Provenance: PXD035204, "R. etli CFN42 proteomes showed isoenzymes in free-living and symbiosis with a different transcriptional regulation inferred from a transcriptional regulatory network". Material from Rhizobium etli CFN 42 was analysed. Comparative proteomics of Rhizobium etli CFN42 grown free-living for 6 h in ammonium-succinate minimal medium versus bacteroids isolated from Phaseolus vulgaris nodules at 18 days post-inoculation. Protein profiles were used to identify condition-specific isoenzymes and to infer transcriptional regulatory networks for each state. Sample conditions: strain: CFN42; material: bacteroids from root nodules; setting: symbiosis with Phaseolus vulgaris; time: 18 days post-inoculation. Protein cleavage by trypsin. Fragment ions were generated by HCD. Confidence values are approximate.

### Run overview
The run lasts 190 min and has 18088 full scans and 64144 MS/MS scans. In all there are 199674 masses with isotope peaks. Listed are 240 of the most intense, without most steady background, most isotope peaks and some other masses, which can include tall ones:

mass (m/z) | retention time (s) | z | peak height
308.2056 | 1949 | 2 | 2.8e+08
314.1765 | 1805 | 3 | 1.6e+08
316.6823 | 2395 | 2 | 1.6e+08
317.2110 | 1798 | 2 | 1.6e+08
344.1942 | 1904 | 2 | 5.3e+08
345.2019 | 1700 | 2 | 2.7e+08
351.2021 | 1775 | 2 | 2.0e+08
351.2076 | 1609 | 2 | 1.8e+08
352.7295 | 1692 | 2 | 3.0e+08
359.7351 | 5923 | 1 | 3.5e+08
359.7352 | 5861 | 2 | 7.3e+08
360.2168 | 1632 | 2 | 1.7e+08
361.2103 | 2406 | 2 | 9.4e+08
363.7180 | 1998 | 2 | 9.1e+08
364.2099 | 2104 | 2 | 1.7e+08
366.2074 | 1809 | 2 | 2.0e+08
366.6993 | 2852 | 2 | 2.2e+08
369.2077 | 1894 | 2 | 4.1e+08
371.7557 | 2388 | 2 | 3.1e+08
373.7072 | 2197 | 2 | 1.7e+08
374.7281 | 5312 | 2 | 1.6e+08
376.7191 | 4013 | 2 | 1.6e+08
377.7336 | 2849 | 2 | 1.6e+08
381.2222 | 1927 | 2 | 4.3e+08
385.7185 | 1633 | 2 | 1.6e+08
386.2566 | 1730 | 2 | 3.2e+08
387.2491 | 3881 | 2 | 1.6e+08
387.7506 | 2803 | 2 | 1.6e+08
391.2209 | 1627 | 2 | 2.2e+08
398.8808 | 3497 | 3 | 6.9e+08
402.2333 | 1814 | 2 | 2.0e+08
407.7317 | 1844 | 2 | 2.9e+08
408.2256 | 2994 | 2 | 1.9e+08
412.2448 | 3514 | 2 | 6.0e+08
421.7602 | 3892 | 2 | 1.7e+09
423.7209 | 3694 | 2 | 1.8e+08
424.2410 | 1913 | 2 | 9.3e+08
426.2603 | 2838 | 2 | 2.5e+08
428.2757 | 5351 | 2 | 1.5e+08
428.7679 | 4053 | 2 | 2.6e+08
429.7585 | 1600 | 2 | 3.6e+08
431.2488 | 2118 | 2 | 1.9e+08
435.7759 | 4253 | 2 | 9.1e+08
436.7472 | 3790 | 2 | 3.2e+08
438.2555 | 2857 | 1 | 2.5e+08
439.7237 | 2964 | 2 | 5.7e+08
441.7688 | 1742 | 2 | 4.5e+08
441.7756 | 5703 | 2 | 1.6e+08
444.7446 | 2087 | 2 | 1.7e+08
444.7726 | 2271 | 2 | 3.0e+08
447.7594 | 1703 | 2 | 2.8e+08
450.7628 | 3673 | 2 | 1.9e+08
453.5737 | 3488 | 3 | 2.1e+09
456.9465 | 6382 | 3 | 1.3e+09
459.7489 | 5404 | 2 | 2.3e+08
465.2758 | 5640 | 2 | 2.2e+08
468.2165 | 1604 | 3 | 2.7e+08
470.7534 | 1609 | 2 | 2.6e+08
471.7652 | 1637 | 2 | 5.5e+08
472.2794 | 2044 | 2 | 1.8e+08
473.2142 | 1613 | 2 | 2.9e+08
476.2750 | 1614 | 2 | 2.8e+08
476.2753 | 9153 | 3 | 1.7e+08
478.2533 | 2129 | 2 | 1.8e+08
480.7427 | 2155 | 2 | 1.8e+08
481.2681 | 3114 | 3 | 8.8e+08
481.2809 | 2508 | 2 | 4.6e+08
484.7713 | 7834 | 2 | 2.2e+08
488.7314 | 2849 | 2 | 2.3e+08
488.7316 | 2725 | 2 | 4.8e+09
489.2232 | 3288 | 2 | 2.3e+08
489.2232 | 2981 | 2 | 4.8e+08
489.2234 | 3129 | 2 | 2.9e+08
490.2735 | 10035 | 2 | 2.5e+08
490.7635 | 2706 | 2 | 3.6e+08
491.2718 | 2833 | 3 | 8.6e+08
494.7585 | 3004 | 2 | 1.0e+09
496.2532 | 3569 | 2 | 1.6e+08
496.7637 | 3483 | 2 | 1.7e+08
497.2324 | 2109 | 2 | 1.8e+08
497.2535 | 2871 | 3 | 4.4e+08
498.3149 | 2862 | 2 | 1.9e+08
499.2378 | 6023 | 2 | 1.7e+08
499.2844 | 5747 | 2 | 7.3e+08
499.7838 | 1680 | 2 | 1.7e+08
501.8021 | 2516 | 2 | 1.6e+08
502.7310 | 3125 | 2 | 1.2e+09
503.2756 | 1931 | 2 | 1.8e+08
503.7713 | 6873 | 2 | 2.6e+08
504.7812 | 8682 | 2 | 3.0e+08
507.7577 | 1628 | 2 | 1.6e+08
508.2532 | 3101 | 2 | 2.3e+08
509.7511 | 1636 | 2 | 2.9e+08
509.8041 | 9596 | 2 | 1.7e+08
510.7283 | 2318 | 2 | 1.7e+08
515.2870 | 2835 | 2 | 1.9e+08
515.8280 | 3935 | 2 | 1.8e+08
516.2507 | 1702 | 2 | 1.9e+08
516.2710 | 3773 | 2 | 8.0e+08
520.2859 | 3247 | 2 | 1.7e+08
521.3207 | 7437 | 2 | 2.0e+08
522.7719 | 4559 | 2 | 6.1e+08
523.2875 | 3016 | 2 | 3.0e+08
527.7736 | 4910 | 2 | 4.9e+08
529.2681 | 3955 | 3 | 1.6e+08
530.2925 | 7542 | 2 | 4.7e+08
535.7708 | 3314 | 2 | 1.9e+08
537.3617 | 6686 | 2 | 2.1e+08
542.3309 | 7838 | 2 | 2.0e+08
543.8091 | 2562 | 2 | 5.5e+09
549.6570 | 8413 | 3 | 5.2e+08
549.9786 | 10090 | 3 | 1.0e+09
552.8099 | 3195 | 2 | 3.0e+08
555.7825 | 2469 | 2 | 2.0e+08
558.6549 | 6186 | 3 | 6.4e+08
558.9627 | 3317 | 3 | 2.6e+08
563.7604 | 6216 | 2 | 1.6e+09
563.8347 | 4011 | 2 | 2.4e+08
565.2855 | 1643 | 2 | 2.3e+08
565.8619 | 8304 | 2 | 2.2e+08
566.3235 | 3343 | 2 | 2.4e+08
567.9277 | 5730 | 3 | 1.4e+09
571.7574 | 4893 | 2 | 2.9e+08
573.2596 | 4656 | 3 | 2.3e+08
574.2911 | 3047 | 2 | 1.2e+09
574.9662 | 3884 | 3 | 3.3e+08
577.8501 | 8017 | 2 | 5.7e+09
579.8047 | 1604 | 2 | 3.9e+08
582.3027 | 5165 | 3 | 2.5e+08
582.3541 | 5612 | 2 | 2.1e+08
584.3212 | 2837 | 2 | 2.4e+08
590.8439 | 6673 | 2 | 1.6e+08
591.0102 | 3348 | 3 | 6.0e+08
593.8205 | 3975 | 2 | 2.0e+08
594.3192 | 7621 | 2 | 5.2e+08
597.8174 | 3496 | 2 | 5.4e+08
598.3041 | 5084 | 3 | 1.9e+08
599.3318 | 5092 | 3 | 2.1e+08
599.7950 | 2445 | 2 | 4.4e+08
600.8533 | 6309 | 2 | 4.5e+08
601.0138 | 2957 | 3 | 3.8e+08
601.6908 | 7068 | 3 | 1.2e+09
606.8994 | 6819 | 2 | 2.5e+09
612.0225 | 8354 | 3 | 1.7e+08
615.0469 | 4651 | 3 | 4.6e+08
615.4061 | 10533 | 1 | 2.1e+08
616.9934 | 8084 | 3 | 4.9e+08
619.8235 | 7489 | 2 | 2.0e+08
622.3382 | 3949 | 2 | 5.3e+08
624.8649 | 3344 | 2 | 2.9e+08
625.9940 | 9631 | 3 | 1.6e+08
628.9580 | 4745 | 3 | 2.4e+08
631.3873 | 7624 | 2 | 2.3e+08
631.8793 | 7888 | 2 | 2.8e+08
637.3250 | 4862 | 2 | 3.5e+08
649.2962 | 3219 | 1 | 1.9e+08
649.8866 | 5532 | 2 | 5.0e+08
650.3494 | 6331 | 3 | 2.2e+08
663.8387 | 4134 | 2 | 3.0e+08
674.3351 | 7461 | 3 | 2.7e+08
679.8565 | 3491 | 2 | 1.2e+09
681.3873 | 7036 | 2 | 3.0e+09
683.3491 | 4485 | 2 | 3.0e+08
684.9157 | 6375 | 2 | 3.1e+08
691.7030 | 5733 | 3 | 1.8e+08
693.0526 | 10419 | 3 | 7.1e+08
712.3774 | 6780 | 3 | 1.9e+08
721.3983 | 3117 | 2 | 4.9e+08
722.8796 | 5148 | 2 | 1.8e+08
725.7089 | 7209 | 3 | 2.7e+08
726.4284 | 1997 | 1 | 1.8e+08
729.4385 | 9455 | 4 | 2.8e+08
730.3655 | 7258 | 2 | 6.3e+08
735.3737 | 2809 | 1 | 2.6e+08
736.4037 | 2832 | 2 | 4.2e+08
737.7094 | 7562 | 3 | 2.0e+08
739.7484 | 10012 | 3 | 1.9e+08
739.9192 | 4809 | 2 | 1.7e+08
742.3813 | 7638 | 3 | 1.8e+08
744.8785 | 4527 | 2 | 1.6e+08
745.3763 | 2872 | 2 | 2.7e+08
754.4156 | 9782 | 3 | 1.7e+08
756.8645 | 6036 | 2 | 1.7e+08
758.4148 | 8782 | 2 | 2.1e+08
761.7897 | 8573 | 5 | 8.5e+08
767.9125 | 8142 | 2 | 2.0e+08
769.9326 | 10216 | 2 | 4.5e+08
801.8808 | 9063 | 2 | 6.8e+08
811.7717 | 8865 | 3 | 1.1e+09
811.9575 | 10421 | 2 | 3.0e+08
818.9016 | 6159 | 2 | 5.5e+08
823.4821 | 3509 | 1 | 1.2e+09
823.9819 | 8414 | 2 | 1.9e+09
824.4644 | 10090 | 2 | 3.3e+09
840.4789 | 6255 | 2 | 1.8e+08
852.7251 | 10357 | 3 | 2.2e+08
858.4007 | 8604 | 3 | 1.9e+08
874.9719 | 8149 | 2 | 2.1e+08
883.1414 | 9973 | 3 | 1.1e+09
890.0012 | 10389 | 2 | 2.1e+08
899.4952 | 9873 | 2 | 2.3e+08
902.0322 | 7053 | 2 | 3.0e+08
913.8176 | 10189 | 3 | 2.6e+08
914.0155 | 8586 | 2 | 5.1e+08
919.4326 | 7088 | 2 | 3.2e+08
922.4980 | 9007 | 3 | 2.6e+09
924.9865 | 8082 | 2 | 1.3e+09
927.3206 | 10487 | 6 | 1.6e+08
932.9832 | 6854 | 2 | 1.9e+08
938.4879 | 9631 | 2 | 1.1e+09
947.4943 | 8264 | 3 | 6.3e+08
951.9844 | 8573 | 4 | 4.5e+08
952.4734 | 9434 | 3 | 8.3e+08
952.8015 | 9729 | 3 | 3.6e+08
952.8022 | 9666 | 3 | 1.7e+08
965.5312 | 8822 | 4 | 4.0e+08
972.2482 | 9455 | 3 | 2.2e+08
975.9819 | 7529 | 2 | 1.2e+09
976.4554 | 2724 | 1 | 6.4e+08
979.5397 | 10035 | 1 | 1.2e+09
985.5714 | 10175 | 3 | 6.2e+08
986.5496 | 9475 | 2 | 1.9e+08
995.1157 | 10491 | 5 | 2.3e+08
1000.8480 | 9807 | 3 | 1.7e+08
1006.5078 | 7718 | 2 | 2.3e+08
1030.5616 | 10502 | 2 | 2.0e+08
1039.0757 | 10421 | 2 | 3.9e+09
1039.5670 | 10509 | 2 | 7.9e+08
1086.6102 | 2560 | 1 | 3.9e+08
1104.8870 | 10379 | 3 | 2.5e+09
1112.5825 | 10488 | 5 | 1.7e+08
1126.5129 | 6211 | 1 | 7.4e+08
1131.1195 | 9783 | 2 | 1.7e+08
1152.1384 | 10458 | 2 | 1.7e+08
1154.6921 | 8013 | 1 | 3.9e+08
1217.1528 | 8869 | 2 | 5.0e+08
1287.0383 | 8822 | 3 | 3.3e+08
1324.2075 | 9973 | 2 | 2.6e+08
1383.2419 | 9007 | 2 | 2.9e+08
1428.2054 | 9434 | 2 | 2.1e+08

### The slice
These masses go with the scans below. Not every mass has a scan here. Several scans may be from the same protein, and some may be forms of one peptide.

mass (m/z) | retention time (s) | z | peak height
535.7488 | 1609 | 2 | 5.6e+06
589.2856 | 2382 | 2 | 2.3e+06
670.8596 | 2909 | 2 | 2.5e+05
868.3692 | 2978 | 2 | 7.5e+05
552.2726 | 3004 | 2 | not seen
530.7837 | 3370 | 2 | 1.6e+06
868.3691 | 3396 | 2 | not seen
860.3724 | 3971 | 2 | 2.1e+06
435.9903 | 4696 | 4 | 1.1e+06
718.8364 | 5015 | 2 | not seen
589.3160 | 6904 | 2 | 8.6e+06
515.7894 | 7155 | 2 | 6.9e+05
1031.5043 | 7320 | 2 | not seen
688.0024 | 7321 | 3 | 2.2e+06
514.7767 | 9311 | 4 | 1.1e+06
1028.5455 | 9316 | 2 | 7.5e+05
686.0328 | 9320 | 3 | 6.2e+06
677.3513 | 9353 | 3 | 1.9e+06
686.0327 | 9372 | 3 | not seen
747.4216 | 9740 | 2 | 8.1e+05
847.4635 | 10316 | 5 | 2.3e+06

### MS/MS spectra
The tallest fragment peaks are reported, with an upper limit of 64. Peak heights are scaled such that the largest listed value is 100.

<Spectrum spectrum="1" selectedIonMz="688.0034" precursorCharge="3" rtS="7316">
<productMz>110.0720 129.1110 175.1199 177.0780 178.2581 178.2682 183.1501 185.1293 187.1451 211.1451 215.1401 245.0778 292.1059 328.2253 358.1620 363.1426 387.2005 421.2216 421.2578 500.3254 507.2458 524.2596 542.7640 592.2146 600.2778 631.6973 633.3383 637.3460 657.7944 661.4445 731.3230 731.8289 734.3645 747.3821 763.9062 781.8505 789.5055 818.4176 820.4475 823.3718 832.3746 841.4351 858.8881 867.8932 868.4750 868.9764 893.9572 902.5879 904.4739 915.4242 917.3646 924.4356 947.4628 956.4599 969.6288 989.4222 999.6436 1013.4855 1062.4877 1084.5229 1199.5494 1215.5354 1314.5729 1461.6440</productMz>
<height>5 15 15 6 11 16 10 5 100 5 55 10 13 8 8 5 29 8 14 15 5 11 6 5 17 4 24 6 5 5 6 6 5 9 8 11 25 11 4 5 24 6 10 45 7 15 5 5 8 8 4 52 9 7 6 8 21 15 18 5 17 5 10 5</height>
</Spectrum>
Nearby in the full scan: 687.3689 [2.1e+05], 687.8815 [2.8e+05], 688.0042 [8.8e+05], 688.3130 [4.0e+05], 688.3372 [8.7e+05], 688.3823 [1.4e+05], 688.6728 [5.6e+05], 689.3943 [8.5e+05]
Ions assigned: y1 +R 175.1199, y3 +FV 421.2578, y5 +PD 633.3383, y6 +N 747.3821, y7 +A 818.4176, y8 +E 947.4628, y9 +D 1062.4877, y10 +H 1199.5494, y10 2+ 600.2778, y11 +D 1314.5729, y11 2+ 657.7944, y12 +F 1461.6440, y12 2+ 731.3230, y13 2+ +T 781.8505, y14 2+ +T 832.3746, y15 2+ +A 867.8932, y16 2+ +I 924.4356, b2 +TL 215.1401, b3 +I 328.2253, y14-H2O 2+ 823.3718, y15-H2O 2+ 858.8881, y16-H2O 2+ 915.4242, a2 187.1451, IA internal 185.1293, DE internal 245.0778, H immonium 110.0720, y12 2+ 13C 731.8289
Best hit: TLIATTFDHDEANPDFVR (confidence 0.99)
Source protein: Probable transcriptional regulator protein, TetR family (RHE_PC00210, Q2K1Q5)

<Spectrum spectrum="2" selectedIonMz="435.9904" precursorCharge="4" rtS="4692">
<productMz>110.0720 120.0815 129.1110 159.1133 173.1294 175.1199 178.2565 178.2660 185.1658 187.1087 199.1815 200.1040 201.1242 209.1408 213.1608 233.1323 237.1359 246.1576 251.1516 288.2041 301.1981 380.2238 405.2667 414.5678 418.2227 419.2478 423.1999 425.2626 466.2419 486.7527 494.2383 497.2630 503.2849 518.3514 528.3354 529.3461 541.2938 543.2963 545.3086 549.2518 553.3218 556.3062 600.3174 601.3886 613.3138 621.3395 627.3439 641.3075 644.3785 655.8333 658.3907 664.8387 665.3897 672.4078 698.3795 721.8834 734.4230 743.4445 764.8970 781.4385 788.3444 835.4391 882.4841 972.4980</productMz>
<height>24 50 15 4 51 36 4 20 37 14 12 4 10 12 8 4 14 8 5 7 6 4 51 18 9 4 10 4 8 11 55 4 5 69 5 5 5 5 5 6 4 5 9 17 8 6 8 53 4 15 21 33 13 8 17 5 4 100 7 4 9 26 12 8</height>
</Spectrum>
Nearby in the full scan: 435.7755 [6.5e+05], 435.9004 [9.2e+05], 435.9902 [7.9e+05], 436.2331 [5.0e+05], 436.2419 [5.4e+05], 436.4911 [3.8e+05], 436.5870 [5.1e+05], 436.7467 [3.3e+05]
Ions assigned: y1 +R 175.1199, y2 +L 288.2041, y3 +M 419.2478, y4 +H 556.3062, y5 +A 627.3439, y6 +A 698.3795, y7 +H 835.4391, y7 2+ 418.2227, y8 +H 972.4980, y8 2+ 486.7527, y9 2+ +I 543.2963, y10 2+ +N 600.3174, y11 2+ +E 664.8387, y13 2+ +SI 764.8970, b2 +LV 213.1608, y11-H2O 2+ 655.8333, a2 185.1658, ENIH internal 494.2383, H immonium 110.0720
Best hit: LVSIENIHHAAHMLR (confidence 0.99)
Source protein: Probable transcriptional regulator protein, TetR family (RHE_PC00210, Q2K1Q5)

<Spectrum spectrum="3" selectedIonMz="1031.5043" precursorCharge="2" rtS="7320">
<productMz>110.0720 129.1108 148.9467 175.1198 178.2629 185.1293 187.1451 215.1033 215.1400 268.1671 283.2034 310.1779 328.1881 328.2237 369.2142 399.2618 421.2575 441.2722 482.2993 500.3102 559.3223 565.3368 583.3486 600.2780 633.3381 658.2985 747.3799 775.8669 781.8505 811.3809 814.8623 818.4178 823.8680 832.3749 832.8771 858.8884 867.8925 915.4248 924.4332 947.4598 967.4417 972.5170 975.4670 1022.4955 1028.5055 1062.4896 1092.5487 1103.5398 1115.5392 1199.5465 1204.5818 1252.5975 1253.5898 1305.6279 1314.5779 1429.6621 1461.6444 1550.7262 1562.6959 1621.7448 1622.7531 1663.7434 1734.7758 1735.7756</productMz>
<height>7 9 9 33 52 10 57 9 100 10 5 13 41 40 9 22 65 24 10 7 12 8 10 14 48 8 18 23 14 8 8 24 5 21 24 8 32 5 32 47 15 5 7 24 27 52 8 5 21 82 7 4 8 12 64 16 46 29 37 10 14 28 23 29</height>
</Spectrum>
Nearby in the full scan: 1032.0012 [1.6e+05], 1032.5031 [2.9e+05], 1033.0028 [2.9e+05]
The same neutral mass as scan 1, in a different charge state and at about the same time. Recurring here: scan 1's y10, y10 2+, y11, y12, y13 2+, y14 2+, y15 2+ and y16 2+.
Ions assigned: y1 +R 175.1198, y3 +FV 421.2575, y5 +PD 633.3381, y6 +N 747.3799, y7 +A 818.4178, y8 +E 947.4598, y9 +D 1062.4896, y10 +H 1199.5465, y10 2+ 600.2780, y11 +D 1314.5779, y12 +F 1461.6444, y13 +T 1562.6959, y13 2+ 781.8505, y14 +T 1663.7434, y14 2+ 832.3749, y15 +A 1734.7758, y15 2+ 867.8925, y16 2+ +I 924.4332, b2 +TL 215.1400, b3 +I 328.2237, b4 +A 399.2618, b5 +T 500.3102, b10 1115.5392, b13 +EAN 1429.6621, y14-NH3 2+ 823.8680, y15-H2O 2+ 858.8884, y16-H2O 2+ 915.4248, b5-H2O 482.2993, b6-H2O 583.3486, a2 187.1451, parent-H2O 2+ 1022.4955, IA internal 185.1293, H immonium 110.0720, y14 2+ 13C 832.8771, y15 13C 1735.7756
Best hit: TLIATTFDHDEANPDFVR (confidence 0.99)
Source protein: Probable transcriptional regulator protein, TetR family (RHE_PC00210, Q2K1Q5)

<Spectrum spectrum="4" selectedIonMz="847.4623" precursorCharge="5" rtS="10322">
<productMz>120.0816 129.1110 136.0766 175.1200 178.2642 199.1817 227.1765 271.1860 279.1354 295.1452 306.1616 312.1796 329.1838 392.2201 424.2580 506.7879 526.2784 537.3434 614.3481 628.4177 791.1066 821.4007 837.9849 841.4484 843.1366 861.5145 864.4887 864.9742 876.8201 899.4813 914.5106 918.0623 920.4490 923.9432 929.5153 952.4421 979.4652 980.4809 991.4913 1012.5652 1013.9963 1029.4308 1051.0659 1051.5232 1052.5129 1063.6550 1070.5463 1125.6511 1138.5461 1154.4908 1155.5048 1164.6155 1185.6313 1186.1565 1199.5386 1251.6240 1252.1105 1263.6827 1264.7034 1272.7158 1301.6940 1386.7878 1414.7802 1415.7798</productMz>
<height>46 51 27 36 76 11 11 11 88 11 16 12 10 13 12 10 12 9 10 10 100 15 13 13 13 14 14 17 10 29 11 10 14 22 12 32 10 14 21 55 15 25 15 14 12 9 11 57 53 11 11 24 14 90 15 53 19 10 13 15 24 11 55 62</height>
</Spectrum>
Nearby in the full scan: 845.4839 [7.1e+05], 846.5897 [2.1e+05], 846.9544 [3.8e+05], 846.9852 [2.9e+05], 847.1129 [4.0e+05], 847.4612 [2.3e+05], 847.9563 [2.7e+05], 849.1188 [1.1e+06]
Ions assigned: -
Best hit: no reliable match

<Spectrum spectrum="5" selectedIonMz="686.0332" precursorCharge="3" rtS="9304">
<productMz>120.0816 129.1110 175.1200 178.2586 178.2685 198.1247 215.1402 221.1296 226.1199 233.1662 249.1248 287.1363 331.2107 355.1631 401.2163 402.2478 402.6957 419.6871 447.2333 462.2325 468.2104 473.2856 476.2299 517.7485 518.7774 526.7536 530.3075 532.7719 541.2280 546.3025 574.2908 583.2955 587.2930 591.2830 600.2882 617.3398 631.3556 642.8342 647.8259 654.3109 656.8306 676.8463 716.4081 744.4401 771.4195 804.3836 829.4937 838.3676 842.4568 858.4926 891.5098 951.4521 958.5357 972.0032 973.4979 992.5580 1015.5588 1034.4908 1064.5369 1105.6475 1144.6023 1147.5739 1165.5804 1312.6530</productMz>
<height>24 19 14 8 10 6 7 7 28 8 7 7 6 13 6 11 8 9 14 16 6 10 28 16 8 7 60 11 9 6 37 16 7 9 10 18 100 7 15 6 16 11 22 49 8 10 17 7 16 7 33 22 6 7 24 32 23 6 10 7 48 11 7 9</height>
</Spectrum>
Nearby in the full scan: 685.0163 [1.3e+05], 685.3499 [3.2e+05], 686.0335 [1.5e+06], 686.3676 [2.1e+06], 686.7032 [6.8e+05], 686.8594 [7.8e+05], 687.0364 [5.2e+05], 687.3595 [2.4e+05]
Ions assigned: y1 +R 175.1200, y3 +GV 331.2107, y4 +A 402.2478, y5 +A 473.2856, y6 +G 530.3075, y7 +T 631.3556, y8 +L 744.4401, y9 +F 891.5098, y10 +T 992.5580, y11 +I 1105.6475, y18 2+ 972.0032, b7 804.3836, b7 2+ 402.6957, b8 +F 951.4521, b8 2+ 476.2299, b9 +I 1064.5369, b9 2+ 532.7719, b10 +T 1165.5804, b10 2+ 583.2955, b11 +F 1312.6530, b11 2+ 656.8306, b10-H2O 1147.5739, b10-H2O 2+ 574.2908, b11-H2O 2+ 647.8259, IT internal 215.1402, TF-CO internal 221.1296, TF internal 249.1248, F immonium 120.0816
Best hit: LPGDHHFFITFLTGAAGVR (confidence 0.99)
Source protein: Hypothetical conserved protein (RHE_CH02800, Q2K6G7)

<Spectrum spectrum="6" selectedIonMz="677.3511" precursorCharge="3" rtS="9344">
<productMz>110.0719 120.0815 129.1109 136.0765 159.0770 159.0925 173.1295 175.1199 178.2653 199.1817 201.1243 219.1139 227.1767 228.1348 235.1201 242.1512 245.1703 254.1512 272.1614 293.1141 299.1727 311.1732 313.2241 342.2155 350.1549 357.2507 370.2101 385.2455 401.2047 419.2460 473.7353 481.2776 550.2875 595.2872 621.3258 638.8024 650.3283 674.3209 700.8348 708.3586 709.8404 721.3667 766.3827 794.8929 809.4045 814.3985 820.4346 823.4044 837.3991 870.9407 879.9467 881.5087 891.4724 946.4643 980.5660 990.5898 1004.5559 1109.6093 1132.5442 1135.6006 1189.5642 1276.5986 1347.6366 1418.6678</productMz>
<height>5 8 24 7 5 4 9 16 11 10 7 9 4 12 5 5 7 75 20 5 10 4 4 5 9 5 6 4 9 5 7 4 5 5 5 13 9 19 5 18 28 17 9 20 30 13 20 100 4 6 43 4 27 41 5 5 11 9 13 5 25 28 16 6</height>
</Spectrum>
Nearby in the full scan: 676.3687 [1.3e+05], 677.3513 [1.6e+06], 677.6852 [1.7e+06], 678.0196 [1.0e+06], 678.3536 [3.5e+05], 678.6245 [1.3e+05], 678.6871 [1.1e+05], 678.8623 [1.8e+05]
Ions assigned: y1 +R 175.1199, y3 +LM 419.2460, y4 +M 550.2875, y5 +A 621.3258, y6 +S 708.3586, y7 +T 809.4045, y8 +H 946.4643, y8 2+ 473.7353, y9 +W 1132.5442, y10 +G 1189.5642, y10 2+ 595.2872, y11 +S 1276.5986, y11 2+ 638.8024, y12 +A 1347.6366, y12 2+ 674.3209, y13 +A 1418.6678, y13 2+ 709.8404, y14 2+ +L 766.3827, y15 2+ +G 794.8929, y16 2+ +G 823.4044, y17 2+ +L 879.9467, b2 +AS 159.0770, b3 +I 272.1614, b4 +L 385.2455, y13-H2O 2+ 700.8348, y16-H2O 2+ 814.3985, y17-H2O 2+ 870.9407, b3-H2O 254.1512, b6-H2O 481.2776, a4 357.2507, SI-CO internal 173.1295, IL-CO internal 199.1817, SI internal 201.1243, IL internal 227.1767, LGG internal 228.1348, GLA internal 242.1512, GGLA internal 299.1727, H immonium 110.0719, W immonium 159.0925
Best hit: ASILGGLAASGWHTSAMLMR (confidence 0.99)
Source protein: Probable enoyl-CoA hydratase protein (RHE_CH03033, Q2K5T6)

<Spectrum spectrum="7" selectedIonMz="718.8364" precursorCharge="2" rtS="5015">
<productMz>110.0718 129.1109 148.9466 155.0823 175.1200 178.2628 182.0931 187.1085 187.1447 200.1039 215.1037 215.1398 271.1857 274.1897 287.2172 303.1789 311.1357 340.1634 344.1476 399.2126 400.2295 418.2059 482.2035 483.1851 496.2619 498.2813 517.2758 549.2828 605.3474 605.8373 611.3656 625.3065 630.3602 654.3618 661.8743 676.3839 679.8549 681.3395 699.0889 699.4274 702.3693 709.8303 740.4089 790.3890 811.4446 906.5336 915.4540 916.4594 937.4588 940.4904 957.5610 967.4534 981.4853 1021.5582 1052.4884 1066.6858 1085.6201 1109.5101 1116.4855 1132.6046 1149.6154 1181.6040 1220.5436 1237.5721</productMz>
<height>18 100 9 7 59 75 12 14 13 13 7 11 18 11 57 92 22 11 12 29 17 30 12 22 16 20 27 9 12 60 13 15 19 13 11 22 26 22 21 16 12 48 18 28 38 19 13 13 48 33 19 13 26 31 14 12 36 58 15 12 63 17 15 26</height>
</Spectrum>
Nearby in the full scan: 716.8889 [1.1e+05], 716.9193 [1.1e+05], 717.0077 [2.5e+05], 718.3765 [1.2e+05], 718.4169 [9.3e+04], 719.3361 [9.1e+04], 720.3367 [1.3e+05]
Ions assigned: y1 +R 175.1200, y2 +Q 303.1789, y3 +D 418.2059, y4 +V 517.2758, y5 +I 630.3602, y6 +C[Carbamidomethyl] 790.3890, y7 +F 937.4588, y8 +D 1052.4884, y9 +G 1109.5101, y10 +Q 1237.5721, b2 +QA 200.1039, y10-NH3 1220.5436, b2-H2O 182.0931, b3-NH3 311.1357, b5-H2O 482.2035, b5-NH3 483.1851, b10-H2O 1116.4855, parent-H2O 2+ 709.8303
Best hit: QAQGDFC[Carbamidomethyl]IVDQR (confidence 0.99)
Source protein: Hypothetical conserved protein (RHE_PE00412, Q2JZU9)

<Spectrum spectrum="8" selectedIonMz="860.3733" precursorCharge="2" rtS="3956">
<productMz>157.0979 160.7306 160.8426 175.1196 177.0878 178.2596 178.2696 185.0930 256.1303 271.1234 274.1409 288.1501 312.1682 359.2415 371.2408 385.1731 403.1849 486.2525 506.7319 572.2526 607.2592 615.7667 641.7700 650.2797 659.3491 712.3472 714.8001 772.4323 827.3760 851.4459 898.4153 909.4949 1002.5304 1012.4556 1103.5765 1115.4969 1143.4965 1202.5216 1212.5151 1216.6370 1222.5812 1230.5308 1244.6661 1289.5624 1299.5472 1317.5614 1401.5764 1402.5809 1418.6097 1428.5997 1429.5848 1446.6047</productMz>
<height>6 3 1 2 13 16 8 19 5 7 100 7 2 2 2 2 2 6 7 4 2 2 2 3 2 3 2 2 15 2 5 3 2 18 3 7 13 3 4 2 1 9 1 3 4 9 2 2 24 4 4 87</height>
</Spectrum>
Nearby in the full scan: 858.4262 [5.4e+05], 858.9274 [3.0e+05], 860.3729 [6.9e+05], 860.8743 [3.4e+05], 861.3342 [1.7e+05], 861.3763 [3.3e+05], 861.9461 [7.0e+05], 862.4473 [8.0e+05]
Ions assigned: y2 +SA 177.0878, y3 +P 274.1409, y4 +E 403.1849, b2 +MR 288.1501, b4 +PT 486.2525, b6 +PE 712.3472, b7 +D 827.3760, b8 +A 898.4153, b9 +N 1012.4556, b9 2+ 506.7319, b10 +M 1143.4965, b10 2+ 572.2526, b11 +S 1230.5308, b11 2+ 615.7667, b12 +S 1317.5614, b13 +E 1446.6047, y3-H2O 256.1303, y4-H2O 385.1731, b2-NH3 271.1234, b11-H2O 1212.5151, b11-NH3 2+ 607.2592, b12-H2O 1299.5472, b12-H2O 2+ 650.2797, b13-H2O 1428.5997, b13-NH3 1429.5848, b13-H2O 2+ 714.8001, a10 1115.4969, a12 1289.5624, a13 1418.6097, PS-CO internal 157.0979, PS internal 185.0930
Best hit: MRPTPEDANMSSEPSA (confidence 0.99)
Source protein: Probable enoyl-CoA hydratase protein (RHE_CH03033, Q2K5T6)

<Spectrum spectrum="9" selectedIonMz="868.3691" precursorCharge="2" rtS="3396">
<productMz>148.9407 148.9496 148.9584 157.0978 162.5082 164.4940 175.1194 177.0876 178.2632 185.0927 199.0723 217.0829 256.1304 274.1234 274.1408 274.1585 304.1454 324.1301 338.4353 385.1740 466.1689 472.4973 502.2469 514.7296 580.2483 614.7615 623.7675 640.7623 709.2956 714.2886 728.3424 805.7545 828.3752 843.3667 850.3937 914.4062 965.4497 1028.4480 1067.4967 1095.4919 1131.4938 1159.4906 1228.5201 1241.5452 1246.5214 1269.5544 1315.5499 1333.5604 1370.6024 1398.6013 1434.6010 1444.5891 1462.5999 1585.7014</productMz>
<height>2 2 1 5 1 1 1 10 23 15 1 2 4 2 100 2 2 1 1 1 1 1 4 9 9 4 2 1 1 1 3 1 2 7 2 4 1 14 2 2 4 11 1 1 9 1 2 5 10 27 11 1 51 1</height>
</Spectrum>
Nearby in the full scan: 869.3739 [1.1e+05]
Against scan 8, the neutral mass is about 15.99 Da heavier. Recurring here: scan 8's y2 and y3. Shifted by that mass: scan 8's b2 to 304.1454, b4 to 502.2469, b6 to 728.3424, b7 to 843.3667, b8 to 914.4062.
Ions assigned: y2 +SA 177.0876, y3 +P 274.1408, b2 +M[Oxidation]R 304.1454, b4 +PT 502.2469, b6 +PE 728.3424, b7 +D 843.3667, b8 +A 914.4062, b9 +N 1028.4480, b9 2+ 514.7296, b10 +M 1159.4906, b10 2+ 580.2483, b11 +S 1246.5214, b11 2+ 623.7675, b12 +S 1333.5604, b13 +E 1462.5999, y3-H2O 256.1304, y4-H2O 385.1740, b10-CH4SO 1095.4919, b11-H2O 1228.5201, b11-H2O 2+ 614.7615, b12-CH4SO 1269.5544, b12-H2O 1315.5499, b13-CH4SO 1398.6013, b13-H2O 1444.5891, a10 1131.4938, a13 1434.6010, PS-CO internal 157.0978, PS internal 185.0927, SE-H2O internal 199.0723, SE internal 217.0829
Best hit: M[Oxidation]RPTPEDANMSSEPSA (confidence 0.99)
Source protein: Probable enoyl-CoA hydratase protein (RHE_CH03033, Q2K5T6)

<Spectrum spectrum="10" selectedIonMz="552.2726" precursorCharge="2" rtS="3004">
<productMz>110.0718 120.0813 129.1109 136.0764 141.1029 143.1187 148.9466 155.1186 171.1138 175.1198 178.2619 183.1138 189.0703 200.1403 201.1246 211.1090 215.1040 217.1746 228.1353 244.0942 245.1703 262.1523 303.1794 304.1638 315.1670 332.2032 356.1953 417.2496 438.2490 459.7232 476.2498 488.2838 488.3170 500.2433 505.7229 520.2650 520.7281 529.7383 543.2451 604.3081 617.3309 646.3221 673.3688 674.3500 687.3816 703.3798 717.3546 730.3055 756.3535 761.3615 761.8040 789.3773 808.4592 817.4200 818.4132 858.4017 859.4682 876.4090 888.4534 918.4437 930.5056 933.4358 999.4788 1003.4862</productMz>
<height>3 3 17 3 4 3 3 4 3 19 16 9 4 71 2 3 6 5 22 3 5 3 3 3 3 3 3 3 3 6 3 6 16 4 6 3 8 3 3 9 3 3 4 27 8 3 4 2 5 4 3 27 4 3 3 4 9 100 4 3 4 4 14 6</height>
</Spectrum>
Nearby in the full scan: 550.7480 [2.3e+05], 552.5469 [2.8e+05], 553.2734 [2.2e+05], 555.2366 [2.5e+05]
Ions assigned: y1 +R 175.1198, y2 +E 304.1638, y3 +I 417.2496, y4 +A 488.2838, y5 +E 617.3309, y6 +G 674.3500, y7 +D 789.3773, y8 +S 876.4090, b2 +NL 228.1353, b3 +S 315.1670, y8-H2O 858.4017, b2-NH3 211.1090, a2 200.1403, LS-H2O internal 183.1138, LS internal 201.1246
Best hit: NLSDGEAIER (confidence 0.99)
Source protein: Probable transcriptional regulator protein, TetR family (RHE_PC00210, Q2K1Q5)

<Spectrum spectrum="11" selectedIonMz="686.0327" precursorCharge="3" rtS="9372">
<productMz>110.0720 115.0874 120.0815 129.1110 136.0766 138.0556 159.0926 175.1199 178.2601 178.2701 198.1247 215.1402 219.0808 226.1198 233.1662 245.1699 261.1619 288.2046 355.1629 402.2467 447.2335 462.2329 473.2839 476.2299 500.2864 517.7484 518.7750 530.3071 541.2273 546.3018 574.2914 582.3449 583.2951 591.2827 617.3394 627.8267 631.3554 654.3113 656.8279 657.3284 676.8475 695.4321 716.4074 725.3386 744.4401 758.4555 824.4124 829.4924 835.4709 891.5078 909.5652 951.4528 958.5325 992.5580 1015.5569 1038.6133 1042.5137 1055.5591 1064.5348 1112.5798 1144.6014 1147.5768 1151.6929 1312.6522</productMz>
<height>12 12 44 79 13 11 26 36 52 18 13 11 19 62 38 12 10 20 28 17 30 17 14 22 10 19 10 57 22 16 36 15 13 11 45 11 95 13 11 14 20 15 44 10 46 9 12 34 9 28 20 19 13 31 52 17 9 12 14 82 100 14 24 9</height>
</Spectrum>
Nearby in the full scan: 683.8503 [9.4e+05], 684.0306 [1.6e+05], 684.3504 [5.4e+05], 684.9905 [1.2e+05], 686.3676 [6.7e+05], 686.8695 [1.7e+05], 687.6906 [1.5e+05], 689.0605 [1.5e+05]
Same precursor as scan 5. Shared peaks include scan 5's y1, y4, y5, y6, y7, y8, y9 and y10.
Ions assigned: y1 +R 175.1199, y4 +AGV 402.2467, y5 +A 473.2839, y6 +G 530.3071, y7 +T 631.3554, y8 +L 744.4401, y9 +F 891.5078, y10 +T 992.5580, b8 951.4528, b8 2+ 476.2299, b9 +I 1064.5348, b10 2+ +T 583.2951, b11 +F 1312.6522, b11 2+ 656.8279, b10-H2O 1147.5768, b10-H2O 2+ 574.2914, H immonium 110.0720, F immonium 120.0815, b11 2+ 13C 657.3284
Best hit: LPGDHHFFITFLTGAAGVR (confidence 0.99)
Source protein: Hypothetical conserved protein (RHE_CH02800, Q2K6G7)

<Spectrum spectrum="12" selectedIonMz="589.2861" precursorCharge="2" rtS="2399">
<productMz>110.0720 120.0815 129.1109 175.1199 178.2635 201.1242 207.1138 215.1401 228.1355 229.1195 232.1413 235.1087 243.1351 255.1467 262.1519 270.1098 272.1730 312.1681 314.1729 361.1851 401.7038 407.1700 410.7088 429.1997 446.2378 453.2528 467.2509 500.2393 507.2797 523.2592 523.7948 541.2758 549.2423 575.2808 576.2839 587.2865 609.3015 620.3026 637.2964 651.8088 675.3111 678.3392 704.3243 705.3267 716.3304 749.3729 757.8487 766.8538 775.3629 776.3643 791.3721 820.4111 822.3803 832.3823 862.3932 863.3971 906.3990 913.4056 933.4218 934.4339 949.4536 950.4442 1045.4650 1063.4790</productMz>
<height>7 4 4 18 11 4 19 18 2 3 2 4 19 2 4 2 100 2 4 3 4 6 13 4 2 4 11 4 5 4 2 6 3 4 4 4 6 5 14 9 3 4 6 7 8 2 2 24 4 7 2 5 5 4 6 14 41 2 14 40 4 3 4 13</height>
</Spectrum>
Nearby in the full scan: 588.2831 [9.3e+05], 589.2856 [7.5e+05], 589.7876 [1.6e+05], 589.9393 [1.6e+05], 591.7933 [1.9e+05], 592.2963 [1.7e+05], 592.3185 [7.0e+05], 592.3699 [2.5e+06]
Ions assigned: y1 +R 175.1199, y2 +P 272.1730, y5 +PGD 541.2758, y6 +H 678.3392, y7 +A 749.3729, y8 +A 820.4111, y8 2+ 410.7088, y9 +E 949.4536, b2 +DL 229.1195, b4 +EA 429.1997, b5 +A 500.2393, b6 +H 637.2964, b8 +PG 791.3721, b9 +D 906.3990, y2-NH3 255.1467, y8-H2O 2+ 401.7038, a2 201.1242, a6 609.3015, PGD internal 270.1098, HPGD internal 407.1700, H immonium 110.0720
Best hit: DLEAAHPGDPR (confidence 0.99)
Source protein: Transcriptional regulator protein, TetR family (RHE_PE00303, Q2K0U5)
Probable second peptide in the scan: IEASAEEAAER (2+), giving b2 243.1351, b3 314.1729, y4 446.2378, y5 575.2808, y6 704.3243, y7 775.3629, y8 862.3932

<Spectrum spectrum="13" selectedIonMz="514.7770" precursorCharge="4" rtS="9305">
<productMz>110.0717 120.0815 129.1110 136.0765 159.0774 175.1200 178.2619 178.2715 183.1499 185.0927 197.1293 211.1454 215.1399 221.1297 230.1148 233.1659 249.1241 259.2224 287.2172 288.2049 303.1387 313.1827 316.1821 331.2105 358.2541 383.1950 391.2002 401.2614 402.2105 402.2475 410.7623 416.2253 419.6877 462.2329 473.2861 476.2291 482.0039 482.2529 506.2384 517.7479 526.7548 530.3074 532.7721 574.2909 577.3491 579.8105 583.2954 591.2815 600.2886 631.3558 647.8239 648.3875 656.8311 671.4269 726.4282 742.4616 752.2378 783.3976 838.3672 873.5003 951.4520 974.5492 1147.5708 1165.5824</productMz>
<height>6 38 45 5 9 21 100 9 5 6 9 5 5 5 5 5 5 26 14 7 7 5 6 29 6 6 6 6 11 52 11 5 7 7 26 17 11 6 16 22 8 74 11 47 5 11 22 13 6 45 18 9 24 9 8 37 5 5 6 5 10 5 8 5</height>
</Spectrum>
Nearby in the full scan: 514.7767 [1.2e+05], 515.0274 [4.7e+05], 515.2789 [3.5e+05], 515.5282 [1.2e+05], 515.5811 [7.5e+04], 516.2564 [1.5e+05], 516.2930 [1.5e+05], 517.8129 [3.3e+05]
The same neutral mass as scan 5, in a different charge state and at about the same time. The peaks in common include scan 5's b10 2+, b11 2+, y1, y3, y4, y5, y6 and y7.
Ions assigned: y1 +R 175.1200, y3 +GV 331.2105, y4 +A 402.2475, y5 +A 473.2861, y6 +G 530.3074, y7 +T 631.3558, y7 2+ 316.1821, b2 +LP 211.1454, b4 +GD 383.1950, b8 951.4520, b8 2+ 476.2291, b9 2+ +I 532.7721, b10 +T 1165.5824, b10 2+ 583.2954, b11 2+ +F 656.8311, y8-H2O 726.4282, y9-H2O 873.5003, y10-H2O 974.5492, b10-H2O 1147.5708, b10-H2O 2+ 574.2909, b11-H2O 2+ 647.8239, b14-H2O 2+ 783.3976, a2 183.1499, TG internal 159.0774, IT-H2O internal 197.1293, IT internal 215.1399, TF-CO internal 221.1297, TGA internal 230.1148, TF internal 249.1241, H immonium 110.0717, F immonium 120.0815
Best hit: LPGDHHFFITFLTGAAGVR (confidence 0.99)
Source protein: Hypothetical conserved protein (RHE_CH02800, Q2K6G7)

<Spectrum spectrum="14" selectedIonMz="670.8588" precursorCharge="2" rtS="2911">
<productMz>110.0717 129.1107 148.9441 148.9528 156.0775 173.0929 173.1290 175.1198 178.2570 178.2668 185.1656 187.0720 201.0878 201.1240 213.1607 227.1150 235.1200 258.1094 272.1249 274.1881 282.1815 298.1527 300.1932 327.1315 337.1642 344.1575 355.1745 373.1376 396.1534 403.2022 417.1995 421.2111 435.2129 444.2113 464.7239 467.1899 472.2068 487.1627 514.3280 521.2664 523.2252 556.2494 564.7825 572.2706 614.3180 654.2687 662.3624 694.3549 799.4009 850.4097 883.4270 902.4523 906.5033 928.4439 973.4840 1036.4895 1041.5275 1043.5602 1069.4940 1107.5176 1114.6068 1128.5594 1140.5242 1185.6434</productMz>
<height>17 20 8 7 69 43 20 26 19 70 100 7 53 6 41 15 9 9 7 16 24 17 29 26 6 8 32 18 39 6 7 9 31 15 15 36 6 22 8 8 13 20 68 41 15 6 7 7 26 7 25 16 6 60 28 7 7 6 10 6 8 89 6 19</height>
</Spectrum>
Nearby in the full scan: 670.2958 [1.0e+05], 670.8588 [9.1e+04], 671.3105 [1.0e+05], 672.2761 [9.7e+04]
Relative to scan 2, the neutral mass is about 400.23 Da lighter. The peaks in common include that scan's b2. Shifted by that mass: that scan's y4 to 156.0775 (y1 here), y5 to 227.1150 (y2 here), y6 to 298.1527 (y3 here), y7 to 435.2129 (y4 here), y8 to 572.2706 (y5 here).
Ions assigned: y1 +H 156.0775, y2 +A 227.1150, y3 +A 298.1527, y4 +H 435.2129, y5 +H 572.2706, y7 +NI 799.4009, y8 +E 928.4439, y8 2+ 464.7239, y9 +I 1041.5275, y9 2+ 521.2664, y10 +S 1128.5594, y10 2+ 564.7825, y11 2+ +V 614.3180, b2 +LV 213.1607, b3 +S 300.1932, b8 906.5033, b9 +H 1043.5602, b10 +A 1114.6068, b11 +A 1185.6434, y4-H2O 417.1995, b3-H2O 282.1815, a2 185.1656, SI-CO internal 173.1290, SI internal 201.1240, SIEN internal 444.2113, H immonium 110.0717
Best hit: LVSIENIHHAAH (confidence 0.99)
Source protein: Probable transcriptional regulator protein, TetR family (RHE_PC00210, Q2K1Q5)

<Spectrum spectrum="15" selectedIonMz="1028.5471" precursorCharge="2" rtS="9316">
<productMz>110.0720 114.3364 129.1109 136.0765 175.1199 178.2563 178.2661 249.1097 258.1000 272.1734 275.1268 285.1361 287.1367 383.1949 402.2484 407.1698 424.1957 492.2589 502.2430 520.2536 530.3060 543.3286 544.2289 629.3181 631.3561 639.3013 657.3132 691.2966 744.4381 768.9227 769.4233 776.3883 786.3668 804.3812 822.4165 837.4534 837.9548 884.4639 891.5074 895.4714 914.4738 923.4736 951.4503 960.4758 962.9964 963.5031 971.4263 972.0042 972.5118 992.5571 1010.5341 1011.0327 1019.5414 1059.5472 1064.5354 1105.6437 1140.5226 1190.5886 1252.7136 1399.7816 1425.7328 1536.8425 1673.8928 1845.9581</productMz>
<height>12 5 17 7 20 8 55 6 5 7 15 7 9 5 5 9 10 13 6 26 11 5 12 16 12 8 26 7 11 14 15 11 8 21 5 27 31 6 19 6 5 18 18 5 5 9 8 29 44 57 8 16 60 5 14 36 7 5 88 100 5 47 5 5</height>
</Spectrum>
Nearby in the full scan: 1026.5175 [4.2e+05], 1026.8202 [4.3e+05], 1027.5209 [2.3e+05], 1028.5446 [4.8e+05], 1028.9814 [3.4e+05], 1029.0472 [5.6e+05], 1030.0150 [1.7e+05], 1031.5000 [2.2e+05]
Same neutral mass as scan 13, at another charge and at about the same time. Recurring here: that scan's b4, b8, y1, y4, y6 and y7.
Ions assigned: y1 +R 175.1199, y4 +AGV 402.2484, y6 +GA 530.3060, y7 +T 631.3561, y8 +L 744.4381, y9 +F 891.5074, y10 +T 992.5571, y11 +I 1105.6437, y12 +F 1252.7136, y13 +F 1399.7816, y14 +H 1536.8425, y14 2+ 768.9227, y15 +H 1673.8928, y15 2+ 837.4534, y17 +GD 1845.9581, y17 2+ 923.4736, y18 2+ +P 972.0042, b4 383.1949, b5 +H 520.2536, b6 +H 657.3132, b7 +F 804.3812, b8 +F 951.4503, b9 +I 1064.5354, b12 +TFL 1425.7328, y17-H2O 2+ 914.4738, y18-H2O 2+ 962.9964, b5-H2O 502.2430, b6-H2O 639.3013, b7-H2O 786.3668, a5 492.2589, a6 629.3181, a7 776.3883, parent-H2O 2+ 1019.5414, HH internal 275.1268, HF internal 285.1361, PGDH internal 407.1698, PGDHH internal 544.2289, PGDHHF internal 691.2966, H immonium 110.0720, y14 2+ 13C 769.4233, y15 2+ 13C 837.9548, y18-H2O 2+ 13C 963.5031, y18 2+ 13C 972.5118
Best hit: LPGDHHFFITFLTGAAGVR (confidence 0.99)
Source protein: Hypothetical conserved protein (RHE_CH02800, Q2K6G7)

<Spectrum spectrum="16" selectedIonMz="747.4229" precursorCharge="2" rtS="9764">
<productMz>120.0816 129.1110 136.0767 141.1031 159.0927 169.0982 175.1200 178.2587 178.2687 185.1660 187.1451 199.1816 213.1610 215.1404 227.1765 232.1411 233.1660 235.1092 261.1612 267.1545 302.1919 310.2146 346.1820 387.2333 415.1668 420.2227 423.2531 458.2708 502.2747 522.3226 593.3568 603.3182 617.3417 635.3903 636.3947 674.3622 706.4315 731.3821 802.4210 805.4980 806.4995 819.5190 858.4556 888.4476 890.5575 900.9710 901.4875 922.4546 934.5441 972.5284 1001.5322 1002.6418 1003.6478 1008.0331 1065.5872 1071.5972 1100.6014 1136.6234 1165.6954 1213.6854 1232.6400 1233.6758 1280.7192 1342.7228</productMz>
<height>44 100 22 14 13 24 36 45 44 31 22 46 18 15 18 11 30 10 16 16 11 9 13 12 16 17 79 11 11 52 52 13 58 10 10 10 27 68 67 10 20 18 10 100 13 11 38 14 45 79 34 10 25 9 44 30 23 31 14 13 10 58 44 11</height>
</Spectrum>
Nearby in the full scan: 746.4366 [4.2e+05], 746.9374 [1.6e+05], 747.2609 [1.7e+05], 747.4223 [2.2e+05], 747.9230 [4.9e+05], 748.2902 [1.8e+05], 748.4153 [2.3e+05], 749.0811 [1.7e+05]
Ions assigned: -
Best hit: no reliable match
Part of the spectrum fits: LITIEDTLELVIPHENHVR (3+), giving y1 175.1200, b2 227.1765, y7 888.4476, y8 1001.5322, y9 1100.6014, y10 1213.6854, y11 1342.7228

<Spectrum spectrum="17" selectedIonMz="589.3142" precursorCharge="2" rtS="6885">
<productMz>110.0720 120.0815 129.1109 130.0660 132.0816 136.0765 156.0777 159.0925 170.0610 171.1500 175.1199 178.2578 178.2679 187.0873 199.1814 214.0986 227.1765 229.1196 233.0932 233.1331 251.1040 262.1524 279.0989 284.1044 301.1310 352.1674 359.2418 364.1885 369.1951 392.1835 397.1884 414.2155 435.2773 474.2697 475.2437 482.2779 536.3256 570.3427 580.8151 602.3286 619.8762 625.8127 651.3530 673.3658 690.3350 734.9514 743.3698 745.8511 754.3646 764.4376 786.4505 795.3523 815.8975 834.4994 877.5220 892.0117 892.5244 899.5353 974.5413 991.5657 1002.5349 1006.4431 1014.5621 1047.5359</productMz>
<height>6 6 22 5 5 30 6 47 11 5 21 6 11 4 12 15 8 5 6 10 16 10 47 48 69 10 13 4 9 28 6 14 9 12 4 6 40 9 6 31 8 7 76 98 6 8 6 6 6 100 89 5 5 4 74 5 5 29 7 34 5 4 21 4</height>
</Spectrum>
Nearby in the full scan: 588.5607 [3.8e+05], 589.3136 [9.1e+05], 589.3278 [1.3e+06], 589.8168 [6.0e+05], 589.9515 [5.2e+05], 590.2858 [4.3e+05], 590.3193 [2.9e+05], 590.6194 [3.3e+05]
Ions assigned: y1 +R 175.1199, y3 +AL 359.2418, y4 +D 474.2697, y5 +Q 602.3286, y6 +A 673.3658, y7 +L 786.4505, y8 +I 899.5353, y9 +D 1014.5621, b2 +YD 279.0989, b3 +I 392.1835, a2 251.1040, a3 364.1885, Y immonium 136.0765
Best hit: YDILAQDALR (confidence 0.99)
Source protein: Hypothetical conserved protein (RHE_CH02800, Q2K6G7)

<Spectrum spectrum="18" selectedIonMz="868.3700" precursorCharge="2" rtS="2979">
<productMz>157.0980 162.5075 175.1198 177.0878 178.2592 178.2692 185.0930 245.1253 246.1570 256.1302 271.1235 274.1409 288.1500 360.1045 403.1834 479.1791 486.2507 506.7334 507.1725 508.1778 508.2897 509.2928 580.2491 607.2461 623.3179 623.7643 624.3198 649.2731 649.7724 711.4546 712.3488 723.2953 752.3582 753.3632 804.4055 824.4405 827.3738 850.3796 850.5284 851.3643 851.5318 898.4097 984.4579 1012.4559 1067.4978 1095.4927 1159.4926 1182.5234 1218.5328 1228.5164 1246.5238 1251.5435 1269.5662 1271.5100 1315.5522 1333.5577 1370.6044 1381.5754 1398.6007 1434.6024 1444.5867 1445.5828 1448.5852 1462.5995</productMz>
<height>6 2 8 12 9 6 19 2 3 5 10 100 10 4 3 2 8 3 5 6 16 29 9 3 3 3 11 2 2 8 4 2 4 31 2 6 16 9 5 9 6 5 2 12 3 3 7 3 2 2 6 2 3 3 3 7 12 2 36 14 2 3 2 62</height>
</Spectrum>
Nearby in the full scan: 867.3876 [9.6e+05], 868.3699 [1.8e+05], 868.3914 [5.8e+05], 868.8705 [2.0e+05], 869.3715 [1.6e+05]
Same precursor as scan 9, but 7 min earlier. A modification may sit on another residue here, which would move the fragments between the two sites. The peaks in common include that scan's b10, b10 2+, b11, b11 2+, b12, b13, y2 and y3.
Ions assigned: y2 +SA 177.0878, y3 +P 274.1409, y4 +E 403.1834, y14 1448.5852, b2 +MR 288.1500, b4 +PT 486.2507, b6 +PE 712.3488, b7 +D 827.3738, b8 +A 898.4097, b9 +N 1012.4559, b9 2+ 506.7334, b10 +M[Oxidation] 1159.4926, b10 2+ 580.2491, b11 +S 1246.5238, b11 2+ 623.7643, b12 +S 1333.5577, b13 +E 1462.5995, y3-H2O 256.1302, b2-NH3 271.1235, b10-CH4SO 1095.4927, b11-CH4SO 1182.5234, b11-H2O 1228.5164, b12-CH4SO 1269.5662, b12-H2O 1315.5522, b13-CH4SO 1398.6007, b13-H2O 1444.5867, b13-NH3 1445.5828, b13-NH3 2+ 723.2953, a9 984.4579, a11 1218.5328, a13 1434.6024, PS-CO internal 157.0980, PS internal 185.0930
Best hit: MRPTPEDANM[Oxidation]SSEPSA (confidence 0.99)
Source protein: Probable enoyl-CoA hydratase protein (RHE_CH03033, Q2K5T6)

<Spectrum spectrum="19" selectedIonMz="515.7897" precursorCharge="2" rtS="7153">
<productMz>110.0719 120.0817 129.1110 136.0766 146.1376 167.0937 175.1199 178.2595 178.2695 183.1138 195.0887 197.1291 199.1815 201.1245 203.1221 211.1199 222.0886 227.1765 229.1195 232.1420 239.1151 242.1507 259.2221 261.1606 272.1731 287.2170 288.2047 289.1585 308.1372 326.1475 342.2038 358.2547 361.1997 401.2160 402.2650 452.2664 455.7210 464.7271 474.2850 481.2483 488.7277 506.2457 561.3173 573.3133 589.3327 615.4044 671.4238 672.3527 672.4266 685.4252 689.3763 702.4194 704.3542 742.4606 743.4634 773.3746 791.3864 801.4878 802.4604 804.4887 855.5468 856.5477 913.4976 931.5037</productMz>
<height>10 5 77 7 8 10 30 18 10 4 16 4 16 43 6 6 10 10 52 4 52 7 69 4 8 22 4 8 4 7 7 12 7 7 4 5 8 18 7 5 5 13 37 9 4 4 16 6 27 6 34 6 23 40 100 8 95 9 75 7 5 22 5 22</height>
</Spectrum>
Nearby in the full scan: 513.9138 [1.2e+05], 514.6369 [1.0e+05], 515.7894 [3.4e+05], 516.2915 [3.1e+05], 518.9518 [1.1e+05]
Ions assigned: y1 +R 175.1199, y2 +W 361.1997, y3 +L 474.2850, y4 +S 561.3173, y5 +Q 689.3763, y6 +L 802.4604, y7 +E 931.5037, b2 +VE 229.1195, b3 +L 342.2038, y5-NH3 672.3527, y7-H2O 913.4976, a2 201.1245
Best hit: VELQSLWR (confidence 0.99)
Source protein: Hypothetical conserved protein (RHE_PE00412, Q2JZU9)

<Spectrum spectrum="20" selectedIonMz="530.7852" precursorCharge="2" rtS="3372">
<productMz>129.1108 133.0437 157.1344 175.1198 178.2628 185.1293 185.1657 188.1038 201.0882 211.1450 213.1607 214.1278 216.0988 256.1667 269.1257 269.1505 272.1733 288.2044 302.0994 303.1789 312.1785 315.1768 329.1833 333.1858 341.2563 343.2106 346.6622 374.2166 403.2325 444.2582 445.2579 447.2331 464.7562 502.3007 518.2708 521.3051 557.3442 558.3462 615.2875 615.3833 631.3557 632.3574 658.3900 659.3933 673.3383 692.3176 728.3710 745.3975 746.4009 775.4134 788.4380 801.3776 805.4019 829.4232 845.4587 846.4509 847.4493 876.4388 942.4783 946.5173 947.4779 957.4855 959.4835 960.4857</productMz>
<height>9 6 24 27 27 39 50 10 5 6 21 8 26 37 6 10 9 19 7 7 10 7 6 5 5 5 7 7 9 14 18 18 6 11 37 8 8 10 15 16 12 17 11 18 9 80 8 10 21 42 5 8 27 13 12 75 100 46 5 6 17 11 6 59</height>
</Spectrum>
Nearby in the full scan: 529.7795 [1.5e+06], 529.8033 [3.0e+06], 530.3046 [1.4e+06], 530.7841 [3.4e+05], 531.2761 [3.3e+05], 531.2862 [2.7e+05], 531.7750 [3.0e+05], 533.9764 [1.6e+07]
Ions assigned: y1 +R 175.1198, y3 +GA 303.1789, y4 +A 374.2166, y5 +A 445.2579, y7 +C[Carbamidomethyl]S 692.3176, y7 2+ 346.6622, y8 +L 805.4019, y9 +A 876.4388, y10 +A 947.4779, b2 +LA 185.1293, b3 +A 256.1667, a2 157.1344, C(cam) immonium 133.0437
Best hit: LAALC[Carbamidomethyl]SAAGAR (confidence 0.99)
Source protein: Transcriptional regulator protein, TetR family (RHE_PE00303, Q2K0U5)
Probable second peptide in the scan: LVTNLASNAR (2+), giving b2 213.1607, y4 447.2331, y5 518.2708, y6 631.3557, y7 745.3975, y8 846.4509

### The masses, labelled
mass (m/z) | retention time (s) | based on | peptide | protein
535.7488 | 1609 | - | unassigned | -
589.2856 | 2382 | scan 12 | DLEAAHPGDPR | Transcriptional regulator protein, TetR family (Q2K0U5)
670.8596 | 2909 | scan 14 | LVSIENIHHAAH | Probable transcriptional regulator protein, TetR family (Q2K1Q5)
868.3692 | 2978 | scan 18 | MRPTPEDANM[Oxidation]SSEPSA | Probable enoyl-CoA hydratase protein (Q2K5T6)
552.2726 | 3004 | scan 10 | NLSDGEAIER | Probable transcriptional regulator protein, TetR family (Q2K1Q5)
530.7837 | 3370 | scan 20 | LAALC[Carbamidomethyl]SAAGAR | Transcriptional regulator protein, TetR family (Q2K0U5)
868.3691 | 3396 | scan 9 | M[Oxidation]RPTPEDANMSSEPSA | Probable enoyl-CoA hydratase protein (Q2K5T6)
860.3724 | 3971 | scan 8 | MRPTPEDANMSSEPSA | Probable enoyl-CoA hydratase protein (Q2K5T6)
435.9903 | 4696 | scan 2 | LVSIENIHHAAHMLR | Probable transcriptional regulator protein, TetR family (Q2K1Q5)
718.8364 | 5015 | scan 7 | QAQGDFC[Carbamidomethyl]IVDQR | Hypothetical conserved protein (Q2JZU9)
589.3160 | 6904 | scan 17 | YDILAQDALR | Hypothetical conserved protein (Q2K6G7)
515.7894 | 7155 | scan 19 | VELQSLWR | Hypothetical conserved protein (Q2JZU9)
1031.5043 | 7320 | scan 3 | TLIATTFDHDEANPDFVR | Probable transcriptional regulator protein, TetR family (Q2K1Q5)
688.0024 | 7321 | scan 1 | TLIATTFDHDEANPDFVR | Probable transcriptional regulator protein, TetR family (Q2K1Q5)
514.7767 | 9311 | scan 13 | LPGDHHFFITFLTGAAGVR | Hypothetical conserved protein (Q2K6G7)
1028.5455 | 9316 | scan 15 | LPGDHHFFITFLTGAAGVR | Hypothetical conserved protein (Q2K6G7)
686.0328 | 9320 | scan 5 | LPGDHHFFITFLTGAAGVR | Hypothetical conserved protein (Q2K6G7)
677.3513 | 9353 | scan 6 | ASILGGLAASGWHTSAMLMR | Probable enoyl-CoA hydratase protein (Q2K5T6)
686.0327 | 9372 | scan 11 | LPGDHHFFITFLTGAAGVR | Hypothetical conserved protein (Q2K6G7)
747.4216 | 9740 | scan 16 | unassigned | -
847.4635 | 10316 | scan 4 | unassigned | -

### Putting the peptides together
- Scans 1, 2, 3, 10 and 14: 4 peptides of Probable transcriptional regulator protein, TetR family (RHE_PC00210, Q2K1Q5). These scans cover residues 94-126 and 188-197 of its 212 residues.
- Scans 5, 11, 13, 15 and 17: 2 peptides of Hypothetical conserved protein (RHE_CH02800, Q2K6G7). These scans cover residues 8-17 and 33-51 of its 171 residues.
- Scans 6, 8, 9 and 18: 2 peptides of Probable enoyl-CoA hydratase protein (RHE_CH03033, Q2K5T6). These scans cover residues 55-74 and 153-168 of its 168 residues.
- Scans 7 and 19: 2 peptides of Hypothetical conserved protein (RHE_PE00412, Q2JZU9). These scans cover residues 151-162 and 264-271 of its 346 residues.
- Scans 12 and 20: 2 peptides of Transcriptional regulator protein, TetR family (RHE_PE00303, Q2K0U5). These scans cover residues 91-101 and 153-163 of its 207 residues.